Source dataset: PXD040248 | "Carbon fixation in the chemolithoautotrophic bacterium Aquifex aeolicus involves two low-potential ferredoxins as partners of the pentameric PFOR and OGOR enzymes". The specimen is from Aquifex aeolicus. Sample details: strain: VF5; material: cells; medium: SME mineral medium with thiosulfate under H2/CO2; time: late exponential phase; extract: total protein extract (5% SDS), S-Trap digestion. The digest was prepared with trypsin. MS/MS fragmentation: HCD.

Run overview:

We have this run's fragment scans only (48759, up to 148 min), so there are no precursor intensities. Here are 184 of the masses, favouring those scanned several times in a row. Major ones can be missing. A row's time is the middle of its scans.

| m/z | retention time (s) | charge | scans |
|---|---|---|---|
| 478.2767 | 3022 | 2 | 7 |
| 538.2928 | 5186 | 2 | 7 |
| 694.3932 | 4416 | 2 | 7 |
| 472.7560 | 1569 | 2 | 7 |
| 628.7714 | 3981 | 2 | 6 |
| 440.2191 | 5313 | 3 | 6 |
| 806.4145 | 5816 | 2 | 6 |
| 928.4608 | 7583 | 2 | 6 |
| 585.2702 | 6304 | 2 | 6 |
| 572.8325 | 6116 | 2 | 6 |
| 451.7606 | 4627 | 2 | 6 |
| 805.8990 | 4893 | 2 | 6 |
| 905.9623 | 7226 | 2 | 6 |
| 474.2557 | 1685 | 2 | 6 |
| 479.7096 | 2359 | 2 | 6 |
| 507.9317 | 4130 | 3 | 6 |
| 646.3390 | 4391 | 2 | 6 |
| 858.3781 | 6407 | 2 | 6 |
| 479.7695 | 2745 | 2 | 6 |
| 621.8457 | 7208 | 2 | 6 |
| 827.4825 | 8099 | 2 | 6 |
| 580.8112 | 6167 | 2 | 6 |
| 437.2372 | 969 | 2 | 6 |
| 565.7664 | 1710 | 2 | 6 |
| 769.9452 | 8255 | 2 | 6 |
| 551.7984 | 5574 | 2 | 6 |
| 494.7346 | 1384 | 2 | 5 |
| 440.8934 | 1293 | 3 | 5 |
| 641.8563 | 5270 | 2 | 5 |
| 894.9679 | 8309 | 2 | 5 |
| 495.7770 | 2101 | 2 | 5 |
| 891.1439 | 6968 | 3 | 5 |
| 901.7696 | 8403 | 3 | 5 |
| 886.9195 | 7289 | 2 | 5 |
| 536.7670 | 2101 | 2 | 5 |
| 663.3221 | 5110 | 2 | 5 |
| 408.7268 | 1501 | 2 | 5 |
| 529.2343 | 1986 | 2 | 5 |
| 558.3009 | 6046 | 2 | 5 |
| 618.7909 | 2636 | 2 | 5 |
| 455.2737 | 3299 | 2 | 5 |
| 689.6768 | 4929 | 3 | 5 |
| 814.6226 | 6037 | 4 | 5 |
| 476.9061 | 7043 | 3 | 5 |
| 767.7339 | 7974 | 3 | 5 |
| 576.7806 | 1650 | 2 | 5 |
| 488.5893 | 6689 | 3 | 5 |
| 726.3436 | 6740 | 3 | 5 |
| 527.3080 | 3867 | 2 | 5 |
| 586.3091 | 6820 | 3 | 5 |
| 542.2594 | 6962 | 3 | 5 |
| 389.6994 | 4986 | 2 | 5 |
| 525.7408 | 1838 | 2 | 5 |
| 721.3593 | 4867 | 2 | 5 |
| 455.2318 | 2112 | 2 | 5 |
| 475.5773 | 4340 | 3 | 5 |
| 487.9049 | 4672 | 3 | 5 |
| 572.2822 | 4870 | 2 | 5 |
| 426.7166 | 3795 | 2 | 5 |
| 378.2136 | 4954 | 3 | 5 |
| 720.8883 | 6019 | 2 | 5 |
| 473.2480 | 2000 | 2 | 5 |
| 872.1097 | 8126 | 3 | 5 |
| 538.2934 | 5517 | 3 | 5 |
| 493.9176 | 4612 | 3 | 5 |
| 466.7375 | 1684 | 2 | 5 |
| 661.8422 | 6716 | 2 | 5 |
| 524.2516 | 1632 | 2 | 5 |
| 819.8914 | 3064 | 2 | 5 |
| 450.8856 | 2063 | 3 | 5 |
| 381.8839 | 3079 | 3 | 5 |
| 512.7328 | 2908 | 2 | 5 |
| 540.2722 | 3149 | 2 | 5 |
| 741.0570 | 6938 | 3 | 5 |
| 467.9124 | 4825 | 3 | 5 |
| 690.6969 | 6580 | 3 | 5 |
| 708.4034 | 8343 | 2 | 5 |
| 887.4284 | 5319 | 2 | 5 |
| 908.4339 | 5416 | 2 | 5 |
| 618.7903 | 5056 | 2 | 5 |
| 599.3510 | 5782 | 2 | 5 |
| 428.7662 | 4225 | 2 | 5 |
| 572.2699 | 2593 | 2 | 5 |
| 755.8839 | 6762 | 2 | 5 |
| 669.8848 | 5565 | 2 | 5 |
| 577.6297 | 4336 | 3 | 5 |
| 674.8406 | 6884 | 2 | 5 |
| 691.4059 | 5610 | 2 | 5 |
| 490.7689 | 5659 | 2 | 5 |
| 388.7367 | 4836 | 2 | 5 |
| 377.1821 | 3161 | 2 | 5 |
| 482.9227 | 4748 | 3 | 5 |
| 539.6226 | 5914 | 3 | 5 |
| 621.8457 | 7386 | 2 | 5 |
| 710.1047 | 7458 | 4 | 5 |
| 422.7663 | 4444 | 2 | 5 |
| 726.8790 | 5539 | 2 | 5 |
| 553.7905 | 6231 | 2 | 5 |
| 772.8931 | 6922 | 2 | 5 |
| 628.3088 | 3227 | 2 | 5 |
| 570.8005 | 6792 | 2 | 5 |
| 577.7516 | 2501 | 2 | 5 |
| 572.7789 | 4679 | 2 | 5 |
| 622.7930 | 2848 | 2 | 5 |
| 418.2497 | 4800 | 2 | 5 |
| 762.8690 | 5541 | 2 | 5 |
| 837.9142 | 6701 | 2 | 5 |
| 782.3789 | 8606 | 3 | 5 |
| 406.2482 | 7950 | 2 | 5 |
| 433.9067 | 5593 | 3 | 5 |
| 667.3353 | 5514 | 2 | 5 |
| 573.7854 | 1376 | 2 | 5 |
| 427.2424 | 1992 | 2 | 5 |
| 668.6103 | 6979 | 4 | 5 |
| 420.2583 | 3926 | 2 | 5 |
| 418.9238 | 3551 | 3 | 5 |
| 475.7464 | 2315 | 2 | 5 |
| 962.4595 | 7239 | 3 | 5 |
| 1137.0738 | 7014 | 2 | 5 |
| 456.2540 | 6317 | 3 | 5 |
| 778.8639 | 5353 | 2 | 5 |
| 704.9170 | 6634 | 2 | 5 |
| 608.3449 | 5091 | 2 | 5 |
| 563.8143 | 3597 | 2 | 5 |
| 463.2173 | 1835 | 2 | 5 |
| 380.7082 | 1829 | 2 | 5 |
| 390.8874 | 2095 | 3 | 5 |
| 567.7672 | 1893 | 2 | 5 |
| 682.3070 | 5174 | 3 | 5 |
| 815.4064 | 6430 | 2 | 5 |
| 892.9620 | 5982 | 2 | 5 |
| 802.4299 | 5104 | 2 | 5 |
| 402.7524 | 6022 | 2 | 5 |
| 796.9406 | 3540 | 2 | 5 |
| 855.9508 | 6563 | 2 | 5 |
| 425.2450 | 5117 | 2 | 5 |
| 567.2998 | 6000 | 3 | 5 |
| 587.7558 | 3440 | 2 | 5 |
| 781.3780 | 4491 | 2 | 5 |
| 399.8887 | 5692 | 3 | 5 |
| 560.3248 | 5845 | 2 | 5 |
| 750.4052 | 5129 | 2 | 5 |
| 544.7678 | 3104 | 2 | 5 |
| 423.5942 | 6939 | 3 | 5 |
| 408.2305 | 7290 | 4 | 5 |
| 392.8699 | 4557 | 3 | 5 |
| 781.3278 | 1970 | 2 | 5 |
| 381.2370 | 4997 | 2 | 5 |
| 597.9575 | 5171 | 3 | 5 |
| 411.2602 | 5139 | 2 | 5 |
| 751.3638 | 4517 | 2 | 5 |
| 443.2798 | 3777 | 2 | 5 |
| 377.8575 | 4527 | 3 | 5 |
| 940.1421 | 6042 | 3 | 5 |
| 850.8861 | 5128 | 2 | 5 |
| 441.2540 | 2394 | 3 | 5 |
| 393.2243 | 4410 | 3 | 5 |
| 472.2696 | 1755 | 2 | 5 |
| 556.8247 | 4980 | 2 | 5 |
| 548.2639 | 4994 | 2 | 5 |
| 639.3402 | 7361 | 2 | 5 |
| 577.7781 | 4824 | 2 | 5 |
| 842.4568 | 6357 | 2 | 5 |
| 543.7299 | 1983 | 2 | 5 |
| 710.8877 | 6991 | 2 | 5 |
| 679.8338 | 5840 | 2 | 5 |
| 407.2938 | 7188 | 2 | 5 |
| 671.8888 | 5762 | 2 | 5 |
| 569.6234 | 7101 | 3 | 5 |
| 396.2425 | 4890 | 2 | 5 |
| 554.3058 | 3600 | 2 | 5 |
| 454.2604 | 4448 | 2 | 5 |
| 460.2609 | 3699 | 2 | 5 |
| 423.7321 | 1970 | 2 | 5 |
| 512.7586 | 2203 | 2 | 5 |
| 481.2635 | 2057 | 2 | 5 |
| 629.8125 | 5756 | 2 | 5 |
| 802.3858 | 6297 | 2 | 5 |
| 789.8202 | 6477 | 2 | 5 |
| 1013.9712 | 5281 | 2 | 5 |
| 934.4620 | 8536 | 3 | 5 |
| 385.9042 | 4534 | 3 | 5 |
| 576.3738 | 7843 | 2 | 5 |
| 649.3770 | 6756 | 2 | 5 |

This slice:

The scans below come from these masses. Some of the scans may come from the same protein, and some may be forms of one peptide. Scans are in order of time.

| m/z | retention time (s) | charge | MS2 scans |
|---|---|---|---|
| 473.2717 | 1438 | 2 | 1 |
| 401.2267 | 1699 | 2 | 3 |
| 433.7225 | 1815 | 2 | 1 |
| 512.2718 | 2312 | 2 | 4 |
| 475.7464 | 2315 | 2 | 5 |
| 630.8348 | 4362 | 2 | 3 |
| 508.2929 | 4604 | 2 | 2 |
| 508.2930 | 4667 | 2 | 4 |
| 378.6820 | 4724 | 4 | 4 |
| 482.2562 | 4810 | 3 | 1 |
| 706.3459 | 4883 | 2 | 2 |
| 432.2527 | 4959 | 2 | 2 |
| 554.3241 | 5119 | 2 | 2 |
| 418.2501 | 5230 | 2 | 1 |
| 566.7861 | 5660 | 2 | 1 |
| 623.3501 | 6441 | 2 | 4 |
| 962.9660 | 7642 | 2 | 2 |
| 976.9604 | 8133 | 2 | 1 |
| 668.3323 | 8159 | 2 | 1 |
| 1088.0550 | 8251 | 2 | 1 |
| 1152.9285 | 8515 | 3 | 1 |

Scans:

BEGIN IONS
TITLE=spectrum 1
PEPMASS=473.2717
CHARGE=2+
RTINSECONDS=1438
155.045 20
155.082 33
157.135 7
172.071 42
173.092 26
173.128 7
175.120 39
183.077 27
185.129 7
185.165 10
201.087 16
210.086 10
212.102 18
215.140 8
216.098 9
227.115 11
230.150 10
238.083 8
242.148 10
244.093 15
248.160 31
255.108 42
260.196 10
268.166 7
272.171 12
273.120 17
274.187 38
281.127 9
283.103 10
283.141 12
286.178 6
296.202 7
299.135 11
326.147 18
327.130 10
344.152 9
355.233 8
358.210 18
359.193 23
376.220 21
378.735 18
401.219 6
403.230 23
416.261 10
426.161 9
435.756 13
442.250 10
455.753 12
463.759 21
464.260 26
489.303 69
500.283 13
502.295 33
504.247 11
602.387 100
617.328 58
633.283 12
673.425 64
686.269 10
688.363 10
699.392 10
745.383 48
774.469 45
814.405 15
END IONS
Possible peptides:
#1 GNTAIIQTK	99%
From: ATP-dependent zinc metalloprotease FtsH (ftsH, O67077)
Peak annotations: y5 at 602.387 | y4 at 489.303 | y6 at 673.425 | y7 at 774.469 | b3-H2O at 255.108 | b2 at 172.071 | int(TA-H2O) at 155.082 | y2 at 248.160 | int(TA) at 173.092 | y3-NH3 at 359.193 | y3 at 376.220 | b2-NH3 at 155.045 | y7-H2O++ at 378.735 | b4-H2O at 326.147 | y3-H2O at 358.210 | b3 at 273.120 | y8-H2O++ at 435.756 | y2-H2O at 230.150 | b4-NH3 at 327.130 | int(IQ) at 242.148 | int(NT) at 216.098 | int(IIQ) at 355.233 | int(AI) at 185.129 | int(AI-CO) at 157.135 | int(TAI-H2O) at 268.166 | int(TAI) at 286.178

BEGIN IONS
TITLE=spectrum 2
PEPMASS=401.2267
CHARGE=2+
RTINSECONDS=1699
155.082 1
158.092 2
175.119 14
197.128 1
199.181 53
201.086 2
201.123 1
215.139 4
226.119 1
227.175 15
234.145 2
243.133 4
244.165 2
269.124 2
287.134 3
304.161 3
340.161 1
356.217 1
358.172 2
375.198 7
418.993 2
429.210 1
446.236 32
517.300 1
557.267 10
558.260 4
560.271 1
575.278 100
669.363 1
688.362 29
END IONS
Possible peptides:
#1 LLEAAER	99%
From: LL-diaminopimelate aminotransferase (dapL, O66630)
Peak annotations: y5 at 575.278 | a2 at 199.181 | y4 at 446.236 | y6 at 688.362 | b2 at 227.175 | y1 at 175.119 | y5-H2O at 557.267 | y3 at 375.198 | int(LE-CO) at 215.139 | int(LE) at 243.133 | y2 at 304.161 | y2-NH3 at 287.134 | y3-NH3 at 358.172 | int(EA) at 201.086 | y1-NH3 at 158.092 | b3 at 356.217 | y4-NH3 at 429.210

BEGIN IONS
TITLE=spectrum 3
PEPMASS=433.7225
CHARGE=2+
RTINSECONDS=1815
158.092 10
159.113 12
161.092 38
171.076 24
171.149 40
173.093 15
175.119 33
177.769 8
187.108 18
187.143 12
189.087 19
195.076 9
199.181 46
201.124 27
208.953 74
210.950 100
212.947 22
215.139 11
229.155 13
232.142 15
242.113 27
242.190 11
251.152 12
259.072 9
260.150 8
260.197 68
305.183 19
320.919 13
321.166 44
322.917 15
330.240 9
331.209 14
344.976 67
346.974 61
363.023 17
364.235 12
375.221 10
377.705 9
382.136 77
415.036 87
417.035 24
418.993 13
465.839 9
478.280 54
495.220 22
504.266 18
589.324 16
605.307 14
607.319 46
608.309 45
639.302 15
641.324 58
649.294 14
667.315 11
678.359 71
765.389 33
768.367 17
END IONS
Possible peptides:
#1 TSAEFVGR	99%
From: LL-diaminopimelate aminotransferase (dapL, O66630)
Peak annotations: y6 at 678.359 | y4 at 478.280 | y5 at 607.319 | a2 at 161.092 | y1 at 175.119 | y7 at 765.389 | b3-H2O at 242.113 | b2-H2O at 171.076 | b2 at 189.087 | y2 at 232.142 | y3 at 331.209 | y1-NH3 at 158.092

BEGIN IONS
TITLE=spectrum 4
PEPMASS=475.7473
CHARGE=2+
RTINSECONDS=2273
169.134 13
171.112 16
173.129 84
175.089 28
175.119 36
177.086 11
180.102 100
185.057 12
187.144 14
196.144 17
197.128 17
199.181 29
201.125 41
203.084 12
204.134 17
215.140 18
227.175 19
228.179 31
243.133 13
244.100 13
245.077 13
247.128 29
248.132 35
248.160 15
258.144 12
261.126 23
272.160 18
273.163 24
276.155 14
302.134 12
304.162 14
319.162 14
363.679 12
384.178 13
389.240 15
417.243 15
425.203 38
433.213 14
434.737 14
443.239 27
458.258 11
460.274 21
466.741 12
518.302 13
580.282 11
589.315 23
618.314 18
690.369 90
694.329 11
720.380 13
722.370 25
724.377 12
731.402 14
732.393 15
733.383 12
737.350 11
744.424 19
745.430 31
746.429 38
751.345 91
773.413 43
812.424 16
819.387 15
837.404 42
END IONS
Possible peptides:
#1 IM(+15.99)TEALEK	99%
From: LL-diaminopimelate aminotransferase (dapL, O66630)
Peak annotations: y6 at 690.369 | y7 at 837.404 | y5 at 589.315 | b2 at 261.126 | y4 at 460.274 | b2-CH4SO at 197.128 | y7-H2O at 819.387 | y3 at 389.240 | y2 at 276.155 | precursor-H2O++ at 466.741 | y2-H2O at 258.144

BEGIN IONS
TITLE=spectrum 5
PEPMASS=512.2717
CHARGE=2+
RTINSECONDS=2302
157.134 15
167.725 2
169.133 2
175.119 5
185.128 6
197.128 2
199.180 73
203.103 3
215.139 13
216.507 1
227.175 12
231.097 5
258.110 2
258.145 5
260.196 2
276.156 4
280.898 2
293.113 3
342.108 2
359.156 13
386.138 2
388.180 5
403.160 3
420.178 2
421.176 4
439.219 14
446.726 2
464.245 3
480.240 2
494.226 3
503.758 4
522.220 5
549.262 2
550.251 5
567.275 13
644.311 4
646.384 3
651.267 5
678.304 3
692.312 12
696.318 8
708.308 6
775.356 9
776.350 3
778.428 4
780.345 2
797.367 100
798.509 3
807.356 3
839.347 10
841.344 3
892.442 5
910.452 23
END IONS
Possible peptides:
#1 IITEQYEK	99%
From: ATP-dependent zinc metalloprotease FtsH (ftsH, O67077)
Peak annotations: y6 at 797.367 | a2 at 199.180 | y7 at 910.452 | y3 at 439.219 | y4 at 567.275 | int(IT) at 215.139 | int(TEQ) at 359.156 | b2 at 227.175 | y5 at 696.318 | int(TEQY) at 522.220 | y7-H2O at 892.442 | int(TE) at 231.097 | y4-NH3 at 550.251 | y2-H2O at 258.145 | y2 at 276.156 | precursor-NH3++ at 503.758 | int(YE) at 293.113 | int(TE-CO) at 203.103 | y5-H2O at 678.304 | y6-NH3 at 780.345 | y4-H2O at 549.262 | y7-H2O++ at 446.726 | int(EQ) at 258.110 | int(IT-H2O) at 197.128

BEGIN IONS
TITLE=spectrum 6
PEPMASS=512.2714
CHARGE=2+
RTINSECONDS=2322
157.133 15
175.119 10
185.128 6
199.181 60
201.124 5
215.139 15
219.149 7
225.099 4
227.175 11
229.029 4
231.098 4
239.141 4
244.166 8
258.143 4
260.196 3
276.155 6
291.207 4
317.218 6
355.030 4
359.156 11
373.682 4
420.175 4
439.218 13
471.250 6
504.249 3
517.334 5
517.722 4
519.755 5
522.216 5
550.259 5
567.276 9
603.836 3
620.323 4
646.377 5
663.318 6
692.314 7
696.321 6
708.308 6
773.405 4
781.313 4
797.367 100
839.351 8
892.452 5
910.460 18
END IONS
Same precursor as scan 5 and at about the same time. Recurring here: scan 5's b2, y2, y3, y4, y5 and y6.
Possible peptides:
#1 IITEQYEK	99%
From: ATP-dependent zinc metalloprotease FtsH (ftsH, O67077)
Peak annotations: y6 at 797.367 | a2 at 199.181 | int(IT) at 215.139 | y3 at 439.218 | b2 at 227.175 | int(TEQ) at 359.156 | y4 at 567.276 | y5 at 696.321 | y2 at 276.155 | int(TEQY) at 522.216 | int(TE) at 231.098 | y2-H2O at 258.143

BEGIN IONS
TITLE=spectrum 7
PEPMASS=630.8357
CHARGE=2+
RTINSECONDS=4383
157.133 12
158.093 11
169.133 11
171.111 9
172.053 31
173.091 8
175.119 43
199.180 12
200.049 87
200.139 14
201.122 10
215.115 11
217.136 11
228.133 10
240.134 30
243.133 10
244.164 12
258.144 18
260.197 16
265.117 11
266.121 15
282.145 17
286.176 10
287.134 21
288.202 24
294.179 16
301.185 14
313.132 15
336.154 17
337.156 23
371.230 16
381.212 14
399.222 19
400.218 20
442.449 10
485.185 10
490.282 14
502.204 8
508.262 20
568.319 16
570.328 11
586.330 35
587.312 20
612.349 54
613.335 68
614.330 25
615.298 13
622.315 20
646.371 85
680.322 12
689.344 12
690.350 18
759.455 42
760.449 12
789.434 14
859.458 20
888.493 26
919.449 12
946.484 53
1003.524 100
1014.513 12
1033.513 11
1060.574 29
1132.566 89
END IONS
Possible peptides:
#1 KEDEIGVMALR	99%
From: 4-hydroxy-tetrahydrodipicolinate reductase (dapB, O67061)
Peak annotations: y9 at 1003.524 | y10 at 1132.566 | y6 at 646.371 | y1 at 175.119 | y7 at 759.455 | b2-H2O at 240.134 | y8 at 888.493 | y2 at 288.202 | precursor-NH3++ at 622.315 | int(EIGV) at 399.222 | b2 at 258.144 | y4 at 490.282 | b5 at 615.298 | y1-NH3 at 158.093 | b4-NH3 at 485.185

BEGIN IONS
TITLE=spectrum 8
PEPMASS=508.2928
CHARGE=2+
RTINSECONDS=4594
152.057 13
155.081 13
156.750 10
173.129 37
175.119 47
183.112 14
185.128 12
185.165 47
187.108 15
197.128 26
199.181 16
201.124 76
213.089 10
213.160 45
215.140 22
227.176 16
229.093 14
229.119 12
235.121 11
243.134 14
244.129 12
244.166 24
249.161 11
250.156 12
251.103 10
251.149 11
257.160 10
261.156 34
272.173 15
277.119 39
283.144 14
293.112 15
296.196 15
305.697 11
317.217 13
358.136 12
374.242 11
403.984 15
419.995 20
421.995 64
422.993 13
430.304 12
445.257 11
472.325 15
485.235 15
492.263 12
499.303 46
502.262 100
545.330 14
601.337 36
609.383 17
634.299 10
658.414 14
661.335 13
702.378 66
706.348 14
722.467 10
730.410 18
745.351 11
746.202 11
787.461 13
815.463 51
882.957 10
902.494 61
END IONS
Possible peptides:
#1 ISLTVPTER	99%
From: LL-diaminopimelate aminotransferase (dapL, O66630)
Peak annotations: y4 at 502.262 | b2 at 201.124 | y6 at 702.378 | y8 at 902.494 | y7 at 815.463 | y1 at 175.119 | a2 at 173.129 | y5 at 601.337 | y4-NH3 at 485.235 | b3-H2O at 296.196 | b2-H2O at 183.112

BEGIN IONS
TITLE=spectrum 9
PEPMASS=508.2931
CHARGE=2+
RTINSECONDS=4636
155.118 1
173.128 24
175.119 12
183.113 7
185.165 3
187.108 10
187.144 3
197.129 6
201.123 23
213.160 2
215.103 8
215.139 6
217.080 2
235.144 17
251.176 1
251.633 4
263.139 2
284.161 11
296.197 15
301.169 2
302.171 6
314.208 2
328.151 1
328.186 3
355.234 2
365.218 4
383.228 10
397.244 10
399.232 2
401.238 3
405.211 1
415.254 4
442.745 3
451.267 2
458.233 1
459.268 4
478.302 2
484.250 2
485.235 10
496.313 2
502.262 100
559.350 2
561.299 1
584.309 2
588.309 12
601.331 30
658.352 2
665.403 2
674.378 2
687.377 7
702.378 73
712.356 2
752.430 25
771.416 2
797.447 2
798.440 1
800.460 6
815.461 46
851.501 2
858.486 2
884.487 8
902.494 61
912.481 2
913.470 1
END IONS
The same precursor as scan 8. Recurring here: that scan's b2, y1, y4, y5, y6, y7 and y8.
Possible peptides:
#1 ISLTVPTER	99%
From: LL-diaminopimelate aminotransferase (dapL, O66630)
Peak annotations: y4 at 502.262 | y6 at 702.378 | y8 at 902.494 | y7 at 815.461 | y5 at 601.331 | a2 at 173.128 | b2 at 201.123 | b3-H2O at 296.197 | y1 at 175.119 | int(SLT-H2O) at 284.161 | b4-H2O at 397.244 | y4-NH3 at 485.235 | y8-H2O at 884.487 | b2-H2O at 183.113 | int(SLT) at 302.171 | int(VP) at 197.129 | int(LT) at 215.139 | b4 at 415.254 | y4++ at 251.633 | y8-H2O++ at 442.745 | int(LT-CO) at 187.144 | int(SLTV) at 401.238 | y7-H2O at 797.447 | b3 at 314.208 | b5-H2O at 496.313 | y4-H2O at 484.250 | y5-NH3 at 584.309 | y5++ at 301.169 | y7-H2O++ at 399.232 | y3 at 405.211 | y7-NH3 at 798.440 | int(PTE) at 328.151

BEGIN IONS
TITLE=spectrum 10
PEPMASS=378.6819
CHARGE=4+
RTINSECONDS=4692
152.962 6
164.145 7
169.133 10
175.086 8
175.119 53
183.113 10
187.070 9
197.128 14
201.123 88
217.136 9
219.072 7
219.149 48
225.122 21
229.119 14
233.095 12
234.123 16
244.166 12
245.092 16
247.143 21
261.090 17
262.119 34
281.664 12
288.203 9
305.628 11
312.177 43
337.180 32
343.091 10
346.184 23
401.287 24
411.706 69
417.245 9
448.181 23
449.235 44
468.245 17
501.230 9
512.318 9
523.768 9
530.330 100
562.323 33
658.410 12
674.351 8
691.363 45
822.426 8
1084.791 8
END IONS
Possible peptides:
#1 NFDAEIMEIHHR	99%
From: 4-hydroxy-tetrahydrodipicolinate reductase (dapB, O67061)
Peak annotations: y6++ at 411.706 | y1 at 175.119 | y5 at 691.363 | y3 at 449.235 | y2 at 312.177 | b2 at 262.119 | y4 at 562.323 | y5-H2O++ at 337.180 | b4 at 448.181 | y5++ at 346.184 | y3++ at 225.122 | int(ME) at 261.090 | y7++ at 468.245 | b2-NH3 at 245.092 | a2 at 234.123 | int(ME-CO) at 233.095 | y4++ at 281.664 | int(DA) at 187.070 | y8-H2O++ at 523.768

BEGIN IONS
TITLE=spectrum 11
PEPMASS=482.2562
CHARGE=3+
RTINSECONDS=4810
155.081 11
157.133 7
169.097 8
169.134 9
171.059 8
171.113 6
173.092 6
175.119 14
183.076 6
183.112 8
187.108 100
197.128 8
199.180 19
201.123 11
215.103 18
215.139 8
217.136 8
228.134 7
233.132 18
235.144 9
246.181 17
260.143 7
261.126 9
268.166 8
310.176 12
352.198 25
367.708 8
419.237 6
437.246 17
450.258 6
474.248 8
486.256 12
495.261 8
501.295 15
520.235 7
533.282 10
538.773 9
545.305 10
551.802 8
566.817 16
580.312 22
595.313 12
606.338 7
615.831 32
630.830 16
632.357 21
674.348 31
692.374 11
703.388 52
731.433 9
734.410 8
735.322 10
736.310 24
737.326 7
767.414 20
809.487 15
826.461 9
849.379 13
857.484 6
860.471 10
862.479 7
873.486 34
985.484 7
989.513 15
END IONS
Possible peptides:
#1 DVAGIEEVKEEVK	99%
From: ATP-dependent zinc metalloprotease FtsH (ftsH, O67077)
Peak annotations: a2 at 187.108 | y11++ at 615.831 | y10++ at 580.312 | y5 at 632.357 | b2 at 215.103 | y2 at 246.181 | y8 at 989.513 | y4-H2O at 486.256 | y7 at 860.471 | y6 at 731.433 | y9++ at 551.802 | y8++ at 495.261 | int(VAG) at 228.134

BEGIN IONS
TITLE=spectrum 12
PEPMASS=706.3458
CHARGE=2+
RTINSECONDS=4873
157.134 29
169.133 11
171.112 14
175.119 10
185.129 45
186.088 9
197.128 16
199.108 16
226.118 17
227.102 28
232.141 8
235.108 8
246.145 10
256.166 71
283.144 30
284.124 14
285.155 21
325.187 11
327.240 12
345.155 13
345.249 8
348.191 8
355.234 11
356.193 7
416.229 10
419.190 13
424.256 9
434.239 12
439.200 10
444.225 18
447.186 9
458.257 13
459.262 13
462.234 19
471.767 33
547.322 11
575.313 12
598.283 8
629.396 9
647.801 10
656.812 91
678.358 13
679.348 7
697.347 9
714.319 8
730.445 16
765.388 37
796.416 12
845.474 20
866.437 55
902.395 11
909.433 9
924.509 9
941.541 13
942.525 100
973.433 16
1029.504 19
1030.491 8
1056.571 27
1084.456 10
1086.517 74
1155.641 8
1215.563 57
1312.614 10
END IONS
Against scan 3, the neutral mass is about 545.25 Da heavier. Shared peaks include that scan's y1, y2, y6 and y7.
Possible peptides:
#1 VPEGYTSAEFVGR	99%
From: LL-diaminopimelate aminotransferase (dapL, O66630)
Peak annotations: y12++ at 656.812 | y10 at 1086.517 | y11 at 1215.563 | y8 at 866.437 | y7 at 765.388 | y9 at 1029.504 | b2 at 197.128 | int(PEG) at 284.124 | y6 at 678.358 | a2 at 169.133 | y12-H2O++ at 647.801 | y1 at 175.119 | y12 at 1312.614 | precursor-H2O++ at 697.347 | int(PEGY) at 447.186 | y2 at 232.141

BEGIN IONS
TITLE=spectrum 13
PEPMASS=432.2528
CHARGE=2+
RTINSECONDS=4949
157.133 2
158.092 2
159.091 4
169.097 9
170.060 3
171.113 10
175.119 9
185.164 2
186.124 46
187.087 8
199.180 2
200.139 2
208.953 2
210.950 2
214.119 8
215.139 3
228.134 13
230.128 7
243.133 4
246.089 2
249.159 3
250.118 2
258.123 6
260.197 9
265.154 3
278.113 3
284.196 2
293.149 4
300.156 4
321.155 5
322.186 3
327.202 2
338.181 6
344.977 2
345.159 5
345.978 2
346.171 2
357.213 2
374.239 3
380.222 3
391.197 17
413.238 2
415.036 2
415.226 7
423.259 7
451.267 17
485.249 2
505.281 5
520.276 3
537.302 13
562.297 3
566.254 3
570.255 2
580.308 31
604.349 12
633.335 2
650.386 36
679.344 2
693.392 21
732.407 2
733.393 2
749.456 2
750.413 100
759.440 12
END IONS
Possible peptides:
#1 IGLEIYR	99%
From: LL-diaminopimelate aminotransferase (dapL, O66630)
Peak annotations: y6 at 750.413 | y4 at 580.308 | y5 at 693.392 | y3 at 451.267 | b2 at 171.113 | y1 at 175.119 | y2 at 338.181 | y2-NH3 at 321.155 | int(LE) at 243.133 | int(GLE) at 300.156 | int(LE-CO) at 215.139 | y4-H2O at 562.297 | y1-NH3 at 158.092 | b4 at 413.238 | y6-NH3 at 733.393 | y6-H2O at 732.407 | b3 at 284.196

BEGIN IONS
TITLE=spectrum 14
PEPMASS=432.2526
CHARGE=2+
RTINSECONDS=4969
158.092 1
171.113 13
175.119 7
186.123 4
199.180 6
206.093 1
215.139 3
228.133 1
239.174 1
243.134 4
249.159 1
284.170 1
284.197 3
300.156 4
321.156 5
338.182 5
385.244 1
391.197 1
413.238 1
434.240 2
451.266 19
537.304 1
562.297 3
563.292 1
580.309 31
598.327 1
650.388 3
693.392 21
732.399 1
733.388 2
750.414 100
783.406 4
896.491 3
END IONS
Same precursor as scan 13 and at about the same time. Shared peaks include that scan's b3, b4, y1, y2, y3, y4, y5 and y6.
Possible peptides:
#1 IGLEIYR	99%
From: LL-diaminopimelate aminotransferase (dapL, O66630)
Peak annotations: y6 at 750.414 | y4 at 580.309 | y5 at 693.392 | y3 at 451.266 | b2 at 171.113 | y1 at 175.119 | y2-NH3 at 321.156 | y2 at 338.182 | int(LE) at 243.134 | int(GLE) at 300.156 | y4-H2O at 562.297 | int(LE-CO) at 215.139 | b3 at 284.197 | y6-NH3 at 733.388 | y3-NH3 at 434.240 | b4 at 413.238 | y6-H2O at 732.399 | y1-NH3 at 158.092 | a4 at 385.244

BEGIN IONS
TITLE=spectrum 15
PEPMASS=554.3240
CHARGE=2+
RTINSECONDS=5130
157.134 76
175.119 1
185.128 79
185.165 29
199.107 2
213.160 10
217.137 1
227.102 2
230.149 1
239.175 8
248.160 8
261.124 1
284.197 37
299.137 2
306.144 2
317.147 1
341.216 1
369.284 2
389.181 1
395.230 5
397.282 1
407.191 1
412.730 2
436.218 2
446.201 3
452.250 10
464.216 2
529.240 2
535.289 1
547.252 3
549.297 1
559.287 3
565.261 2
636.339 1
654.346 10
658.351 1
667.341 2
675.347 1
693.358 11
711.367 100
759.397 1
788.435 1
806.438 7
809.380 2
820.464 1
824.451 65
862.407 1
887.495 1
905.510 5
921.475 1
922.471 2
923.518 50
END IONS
Possible peptides:
#1 AIVIGTTGFTK	99%
From: 4-hydroxy-tetrahydrodipicolinate reductase (dapB, O67061)
Peak annotations: y7 at 711.367 | b2 at 185.128 | a2 at 157.134 | y8 at 824.451 | y9 at 923.518 | b3 at 284.197 | int(IV-CO) at 185.165 | y7-H2O at 693.358 | y6 at 654.346 | int(IV) at 213.160 | y4 at 452.250 | y2 at 248.160 | y8-H2O at 806.438 | y9-H2O at 905.510 | y3 at 395.230 | int(TGF) at 306.144 | a4 at 369.284 | y8++ at 412.730 | int(TTGF) at 407.191 | b4 at 397.282 | y2-H2O at 230.149 | y6-H2O at 636.339 | int(GTTG) at 317.147 | y5-H2O at 535.289

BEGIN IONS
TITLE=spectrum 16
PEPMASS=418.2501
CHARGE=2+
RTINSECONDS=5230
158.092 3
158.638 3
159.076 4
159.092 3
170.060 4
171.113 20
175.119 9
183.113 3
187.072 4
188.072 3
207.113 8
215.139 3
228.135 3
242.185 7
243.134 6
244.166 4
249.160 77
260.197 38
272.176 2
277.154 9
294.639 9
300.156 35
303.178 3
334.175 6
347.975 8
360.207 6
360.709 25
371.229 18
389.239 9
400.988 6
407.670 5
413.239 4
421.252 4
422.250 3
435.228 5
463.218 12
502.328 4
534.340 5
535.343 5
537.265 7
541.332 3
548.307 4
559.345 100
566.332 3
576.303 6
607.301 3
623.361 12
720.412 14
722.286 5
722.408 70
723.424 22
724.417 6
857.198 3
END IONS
Possible peptides:
#1 LYGIELK	99%
From: ATP-dependent zinc metalloprotease FtsH (ftsH, O67077)
Peak annotations: y5 at 559.345 | a2 at 249.160 | y6 at 722.408 | y2 at 260.197 | int(GIE) at 300.156 | int(GI) at 171.113 | y3-H2O at 371.229 | int(YGIE) at 463.218 | b2 at 277.154 | y3 at 389.239 | y2-H2O at 242.185 | b3 at 334.175 | int(IE) at 243.134 | b5 at 576.303 | int(GIEL) at 413.239 | a5 at 548.307 | y4 at 502.328 | y5-H2O at 541.332 | int(IE-CO) at 215.139

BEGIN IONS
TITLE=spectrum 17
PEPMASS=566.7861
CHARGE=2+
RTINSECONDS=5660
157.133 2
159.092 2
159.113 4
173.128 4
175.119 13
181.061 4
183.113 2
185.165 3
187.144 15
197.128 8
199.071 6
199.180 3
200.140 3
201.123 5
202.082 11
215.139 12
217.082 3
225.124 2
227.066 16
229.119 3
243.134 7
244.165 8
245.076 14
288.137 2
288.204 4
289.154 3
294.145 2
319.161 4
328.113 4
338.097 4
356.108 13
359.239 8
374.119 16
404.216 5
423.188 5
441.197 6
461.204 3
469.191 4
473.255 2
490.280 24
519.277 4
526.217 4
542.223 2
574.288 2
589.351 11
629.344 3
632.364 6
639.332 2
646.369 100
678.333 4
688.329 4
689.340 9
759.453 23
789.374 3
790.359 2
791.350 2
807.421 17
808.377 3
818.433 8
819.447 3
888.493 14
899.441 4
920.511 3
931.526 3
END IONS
Relative to scan 7, the neutral mass is about 128.10 Da lighter. Shared peaks include scan 7's y1, y2, y4, y6, y7 and y8.
Possible peptides:
#1 EDEIGVMALR	99%
From: 4-hydroxy-tetrahydrodipicolinate reductase (dapB, O67061)
Peak annotations: y6 at 646.369 | y4 at 490.280 | y7 at 759.453 | b3 at 374.119 | b2-H2O at 227.066 | b2 at 245.076 | y8 at 888.493 | b3-H2O at 356.108 | y1 at 175.119 | int(EI-CO) at 215.139 | y5 at 589.351 | y3 at 359.239 | int(EI) at 243.134 | b5-H2O at 526.217 | y2 at 288.204 | b4-H2O at 469.191 | a2 at 217.082 | y6-NH3 at 629.344 | int(GVM) at 288.137 | y4-NH3 at 473.255 | int(EI-H2O) at 225.124

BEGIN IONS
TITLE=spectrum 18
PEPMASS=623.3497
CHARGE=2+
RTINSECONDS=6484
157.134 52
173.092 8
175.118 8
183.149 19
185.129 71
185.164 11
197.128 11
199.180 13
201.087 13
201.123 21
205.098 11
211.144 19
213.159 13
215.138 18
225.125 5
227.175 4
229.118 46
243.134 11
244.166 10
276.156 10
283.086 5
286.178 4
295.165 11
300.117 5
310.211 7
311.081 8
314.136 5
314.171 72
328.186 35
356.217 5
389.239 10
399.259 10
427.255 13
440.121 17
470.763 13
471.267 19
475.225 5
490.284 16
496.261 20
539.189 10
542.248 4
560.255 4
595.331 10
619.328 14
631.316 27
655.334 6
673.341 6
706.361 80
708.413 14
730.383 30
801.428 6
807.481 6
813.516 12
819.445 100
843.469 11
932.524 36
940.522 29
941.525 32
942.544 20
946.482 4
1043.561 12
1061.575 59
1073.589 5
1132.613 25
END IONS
Possible peptides:
#1 LAEILSETLEK	99%
From: 4-hydroxy-tetrahydrodipicolinate reductase (dapB, O67061)
Peak annotations: y7 at 819.445 | y6 at 706.361 | b3 at 314.171 | b2 at 185.129 | y9 at 1061.575 | a2 at 157.134 | y8 at 932.524 | y10 at 1132.613 | int(LS) at 201.123 | int(TL) at 215.138 | y4 at 490.284 | y5 at 619.328 | int(IL-CO) at 199.180 | int(AE) at 201.087 | b4 at 427.255 | y9-H2O at 1043.561 | int(EI) at 243.134 | int(TL-H2O) at 197.128 | a4 at 399.259 | y2 at 276.156 | y3 at 389.239 | int(AE-CO) at 173.092 | y7-H2O at 801.428 | int(EIL) at 356.217 | int(EI-H2O) at 225.125 | a3 at 286.178 | int(IL) at 227.175
Looks chimeric with: FGVPLVGVNEGR [z=2] - y1 at 175.118 | b2 at 205.098 | y4 at 475.225 | y6 at 631.316 | y7 at 730.383 | y8 at 843.469 | y9 at 940.522

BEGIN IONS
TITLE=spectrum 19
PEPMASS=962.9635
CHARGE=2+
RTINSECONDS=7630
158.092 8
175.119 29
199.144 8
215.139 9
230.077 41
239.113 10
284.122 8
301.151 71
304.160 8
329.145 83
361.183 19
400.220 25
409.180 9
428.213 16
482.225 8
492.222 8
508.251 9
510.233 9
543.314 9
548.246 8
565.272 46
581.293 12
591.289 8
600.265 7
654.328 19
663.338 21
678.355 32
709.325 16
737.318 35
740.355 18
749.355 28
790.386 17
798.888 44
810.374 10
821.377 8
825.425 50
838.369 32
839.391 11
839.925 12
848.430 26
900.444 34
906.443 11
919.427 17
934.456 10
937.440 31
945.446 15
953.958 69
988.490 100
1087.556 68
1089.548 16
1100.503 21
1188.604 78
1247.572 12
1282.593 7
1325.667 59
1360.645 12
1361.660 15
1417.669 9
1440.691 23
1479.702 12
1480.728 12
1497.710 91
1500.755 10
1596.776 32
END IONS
Possible peptides:
#1 GGDVVGDHTVYFLGFGER	99%
From: 4-hydroxy-tetrahydrodipicolinate reductase (dapB, O67061)
Peak annotations: y8 at 988.490 | y13 at 1497.710 | b4 at 329.145 | y10 at 1188.604 | a4 at 301.151 | precursor-H2O++ at 953.958 | y9 at 1087.556 | y11 at 1325.667 | y7 at 825.425 | y5 at 565.272 | y14++ at 798.888 | b3 at 230.077 | b8 at 737.318 | y6 at 678.355 | b9 at 838.369 | y14 at 1596.776 | b10 at 937.440 | y1 at 175.119 | y13++ at 749.355 | y15++ at 848.430 | a5 at 400.220 | y12 at 1440.691 | b11 at 1100.503 | y11++ at 663.338 | y3 at 361.183 | y11-H2O++ at 654.328 | y13-H2O++ at 740.355 | b10-H2O at 919.427 | y14-NH3++ at 790.386 | b5 at 428.213 | a8 at 709.325 | y15-NH3++ at 839.925 | b12 at 1247.572 | y13-H2O at 1479.702 | b13 at 1360.645 | int(HT) at 239.113 | a9 at 810.374 | y17++ at 934.456 | b14 at 1417.669 | int(VGDH) at 409.180 | y4 at 508.251 | y2 at 304.160 | y1-NH3 at 158.092 | int(VV) at 199.144 | y5-NH3 at 548.246 | b7 at 600.265

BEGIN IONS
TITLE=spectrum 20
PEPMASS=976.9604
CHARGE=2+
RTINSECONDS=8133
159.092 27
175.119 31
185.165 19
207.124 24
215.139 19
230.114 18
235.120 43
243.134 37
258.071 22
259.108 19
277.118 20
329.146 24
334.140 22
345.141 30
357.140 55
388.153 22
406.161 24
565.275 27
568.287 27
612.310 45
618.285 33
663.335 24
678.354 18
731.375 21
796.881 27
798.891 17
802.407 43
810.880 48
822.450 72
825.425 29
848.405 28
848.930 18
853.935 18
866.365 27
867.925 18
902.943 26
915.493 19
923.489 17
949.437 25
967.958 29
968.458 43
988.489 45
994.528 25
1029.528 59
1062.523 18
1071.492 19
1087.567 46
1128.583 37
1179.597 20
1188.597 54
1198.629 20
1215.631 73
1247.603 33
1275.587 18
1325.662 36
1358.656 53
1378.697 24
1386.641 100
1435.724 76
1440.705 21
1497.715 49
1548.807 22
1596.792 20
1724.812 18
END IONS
Relative to scan 19, the neutral mass is about 27.99 Da heavier. Recurring here: that scan's y9, y10, y11, y11++, y12, y13, y14 and y14++. Moved by the same mass: scan 19's b3 to 258.071, b4 to 357.140, b9 to 866.365, b12 to 1275.587.
Possible peptides:
#1 (+27.99)-GGDVVGDHTVYFLGFGER	70%
From: 4-hydroxy-tetrahydrodipicolinate reductase (dapB, O67061), if the peptide is right
Peak annotations: b4 at 357.140 | y10 at 1188.597 | y13 at 1497.715 | y9 at 1087.567 | y8 at 988.489 | precursor-NH3++ at 968.458 | y11 at 1325.662 | y1 at 175.119 | y7 at 825.425 | precursor-H2O++ at 967.958 | b15++ at 796.881 | y5 at 565.275 | b9 at 866.365 | y11++ at 663.335 | a4 at 329.146 | b3 at 258.071 | int(FGE) at 334.140 | y12 at 1440.705 | y14 at 1596.792 | b12 at 1275.587 | y6 at 678.354 | y14++ at 798.891

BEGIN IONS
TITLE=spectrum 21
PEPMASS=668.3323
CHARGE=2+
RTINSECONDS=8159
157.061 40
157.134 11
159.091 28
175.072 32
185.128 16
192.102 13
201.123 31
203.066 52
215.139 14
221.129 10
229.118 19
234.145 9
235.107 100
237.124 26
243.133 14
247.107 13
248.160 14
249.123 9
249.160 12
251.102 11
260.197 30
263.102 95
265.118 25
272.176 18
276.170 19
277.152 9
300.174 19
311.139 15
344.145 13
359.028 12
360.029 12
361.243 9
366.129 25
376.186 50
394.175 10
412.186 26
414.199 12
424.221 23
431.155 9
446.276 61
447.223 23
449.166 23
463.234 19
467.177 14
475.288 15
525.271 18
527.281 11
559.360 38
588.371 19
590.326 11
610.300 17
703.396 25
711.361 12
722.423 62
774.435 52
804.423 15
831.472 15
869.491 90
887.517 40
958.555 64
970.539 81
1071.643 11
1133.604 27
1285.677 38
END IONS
Possible peptides:
#1 SDYTFYLWIK	99%
From: LL-diaminopimelate aminotransferase (dapL, O66630)
Peak annotations: y6 at 869.491 | y7 at 970.539 | y5 at 722.423 | y3 at 446.276 | b2 at 203.066 | y4 at 559.360 | a2 at 175.072 | y2 at 260.197 | W immonium at 159.091 | y8 at 1133.604 | int(YTF) at 412.186 | b3 at 366.129 | b4-H2O at 449.166 | int(FYL) at 424.221 | int(YLW) at 463.234 | int(TFYL) at 525.271 | int(FYLW) at 610.300 | b4 at 467.177 | int(YTF-H2O) at 394.175
Looks chimeric with: DFIALADLNITK [z=2] - y2 at 248.160 | b2 at 263.102 | y3 at 361.243 | b3 at 376.186 | b4 at 447.223 | y4 at 475.288 | y5 at 588.371 | y6 at 703.396 | y7 at 774.435 | y8 at 887.517 | y9 at 958.555 | y10 at 1071.643

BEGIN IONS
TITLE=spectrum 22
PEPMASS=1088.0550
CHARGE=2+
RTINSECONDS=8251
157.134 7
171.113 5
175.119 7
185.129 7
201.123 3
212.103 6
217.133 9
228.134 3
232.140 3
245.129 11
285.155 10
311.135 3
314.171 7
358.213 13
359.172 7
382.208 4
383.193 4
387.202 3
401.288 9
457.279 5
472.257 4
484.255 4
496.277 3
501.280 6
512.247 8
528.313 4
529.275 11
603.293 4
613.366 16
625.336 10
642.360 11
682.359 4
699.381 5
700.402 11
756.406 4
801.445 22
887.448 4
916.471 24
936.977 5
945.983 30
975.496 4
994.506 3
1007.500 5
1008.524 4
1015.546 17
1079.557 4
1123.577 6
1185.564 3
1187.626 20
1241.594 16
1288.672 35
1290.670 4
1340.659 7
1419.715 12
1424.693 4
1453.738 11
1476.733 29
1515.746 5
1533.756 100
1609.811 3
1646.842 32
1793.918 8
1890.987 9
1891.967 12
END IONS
Possible peptides:
#1 VANPFLGGMTTAVDTSPDLLR	99%
From: ATP-dependent zinc metalloprotease FtsH (ftsH, O67077)
Peak annotations: y15 at 1533.756 | y12 at 1288.672 | y16 at 1646.842 | y18++ at 945.983 | y14 at 1476.733 | y8 at 916.471 | y7 at 801.445 | y11 at 1187.626 | y9 at 1015.546 | y5 at 613.366 | int(PFL) at 358.213 | y13 at 1419.715 | y6 at 700.402 | b6 at 642.360 | b5 at 529.275 | int(PF) at 245.129 | b6-NH3 at 625.336 | b3 at 285.155 | int(PF-CO) at 217.133 | y3 at 401.288 | b5-NH3 at 512.247 | y17 at 1793.918 | int(NPF) at 359.172 | y1 at 175.119 | int(NP) at 212.103 | a5 at 501.280 | b2 at 171.113 | y18-H2O++ at 936.977 | b7 at 699.381 | y15-H2O at 1515.746 | b9 at 887.448 | b4 at 382.208 | int(PFLGGM) at 603.293 | precursor-NH3++ at 1079.557 | int(NPFL) at 472.257 | b7-NH3 at 682.359 | b8 at 756.406 | int(LGG) at 228.134

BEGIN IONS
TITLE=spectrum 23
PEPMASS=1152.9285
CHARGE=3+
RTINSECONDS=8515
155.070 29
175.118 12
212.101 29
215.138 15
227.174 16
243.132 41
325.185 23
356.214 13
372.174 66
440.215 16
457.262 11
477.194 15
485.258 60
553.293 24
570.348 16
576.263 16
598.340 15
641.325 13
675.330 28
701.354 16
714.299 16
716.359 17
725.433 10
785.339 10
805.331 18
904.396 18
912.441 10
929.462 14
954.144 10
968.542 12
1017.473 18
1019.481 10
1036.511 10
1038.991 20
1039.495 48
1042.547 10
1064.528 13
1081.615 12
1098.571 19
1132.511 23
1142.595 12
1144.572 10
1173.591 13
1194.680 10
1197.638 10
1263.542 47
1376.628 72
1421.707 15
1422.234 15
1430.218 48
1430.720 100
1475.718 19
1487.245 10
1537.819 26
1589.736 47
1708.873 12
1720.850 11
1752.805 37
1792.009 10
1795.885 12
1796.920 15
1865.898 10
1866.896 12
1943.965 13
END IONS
Possible peptides:
#1 LEELLPYTDVVIEFSGNPTAAVGHAELTTLEK	90%
From: 4-hydroxy-tetrahydrodipicolinate reductase (dapB, O67061)
Peak annotations: y27++ iso1 at 1430.720 | b3 at 372.174 | b4 at 485.258 | y27++ at 1430.218 | b2 at 243.132 | int(PYTDVV) at 675.330 | y15 at 1537.819 | b28-NH3++ at 1475.718 | y10 at 1098.571 | int(PYTDV) at 576.263 | a5 at 570.348 | y27-NH3++ at 1421.707 | b5 at 598.340 | a2 at 215.138 | int(PYTD) at 477.194 | int(ELL) at 356.214 | b10 at 1173.591 | y17 at 1708.873 | y22++ at 1142.595 | a4 at 457.262 | y11 at 1197.638 | y20++ at 1036.511

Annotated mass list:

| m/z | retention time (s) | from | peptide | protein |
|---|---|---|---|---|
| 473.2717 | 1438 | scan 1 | GNTAIIQTK | ftsH |
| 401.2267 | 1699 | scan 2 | LLEAAER | dapL |
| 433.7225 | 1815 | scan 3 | TSAEFVGR | dapL |
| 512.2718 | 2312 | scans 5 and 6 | IITEQYEK | ftsH |
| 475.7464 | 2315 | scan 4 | IM(+15.99)TEALEK | dapL |
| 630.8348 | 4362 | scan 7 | KEDEIGVMALR | dapB |
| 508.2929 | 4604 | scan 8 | ISLTVPTER | dapL |
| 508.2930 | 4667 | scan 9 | ISLTVPTER | dapL |
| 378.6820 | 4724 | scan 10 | NFDAEIMEIHHR | dapB |
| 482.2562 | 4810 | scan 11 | DVAGIEEVKEEVK | ftsH |
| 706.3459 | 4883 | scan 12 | VPEGYTSAEFVGR | dapL |
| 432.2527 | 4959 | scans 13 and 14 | IGLEIYR | dapL |
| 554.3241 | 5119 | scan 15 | AIVIGTTGFTK | dapB |
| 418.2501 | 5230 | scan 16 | LYGIELK | ftsH |
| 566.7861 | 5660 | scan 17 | EDEIGVMALR | dapB |
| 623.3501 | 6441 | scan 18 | LAEILSETLEK | dapB |
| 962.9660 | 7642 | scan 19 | GGDVVGDHTVYFLGFGER | dapB |
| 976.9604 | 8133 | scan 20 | (+27.99)-GGDVVGDHTVYFLGFGER (uncertain) | dapB, if the peptide is right |
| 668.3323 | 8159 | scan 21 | SDYTFYLWIK | dapL |
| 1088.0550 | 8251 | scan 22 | VANPFLGGMTTAVDTSPDLLR | ftsH |
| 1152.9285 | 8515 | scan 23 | LEELLPYTDVVIEFSGNPTAAVGHAELTTLEK | dapB |

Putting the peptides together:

- Scans 1, 5, 6, 11, 16 and 22: 5 peptides of ATP-dependent zinc metalloprotease FtsH (ftsH, O67077). These scans cover residues 55-63, 156-168, 525-545, 554-561 and 597-603 of its 634 residues.
- Scans 2, 3, 4, 8, 9, 12, 13, 14 and 21: 7 peptides of LL-diaminopimelate aminotransferase (dapL, O66630). These scans cover residues 304-341 and 366-381 of its 387 residues.
- Scans 7, 10, 15, 17, 18, 19 and 23: 7 peptides of 4-hydroxy-tetrahydrodipicolinate reductase (dapB, O67061). These scans cover residues 63-94, 96-106, 149-160, 173-183 and 197-225 of its 265 residues. Scan 20 may belong here too.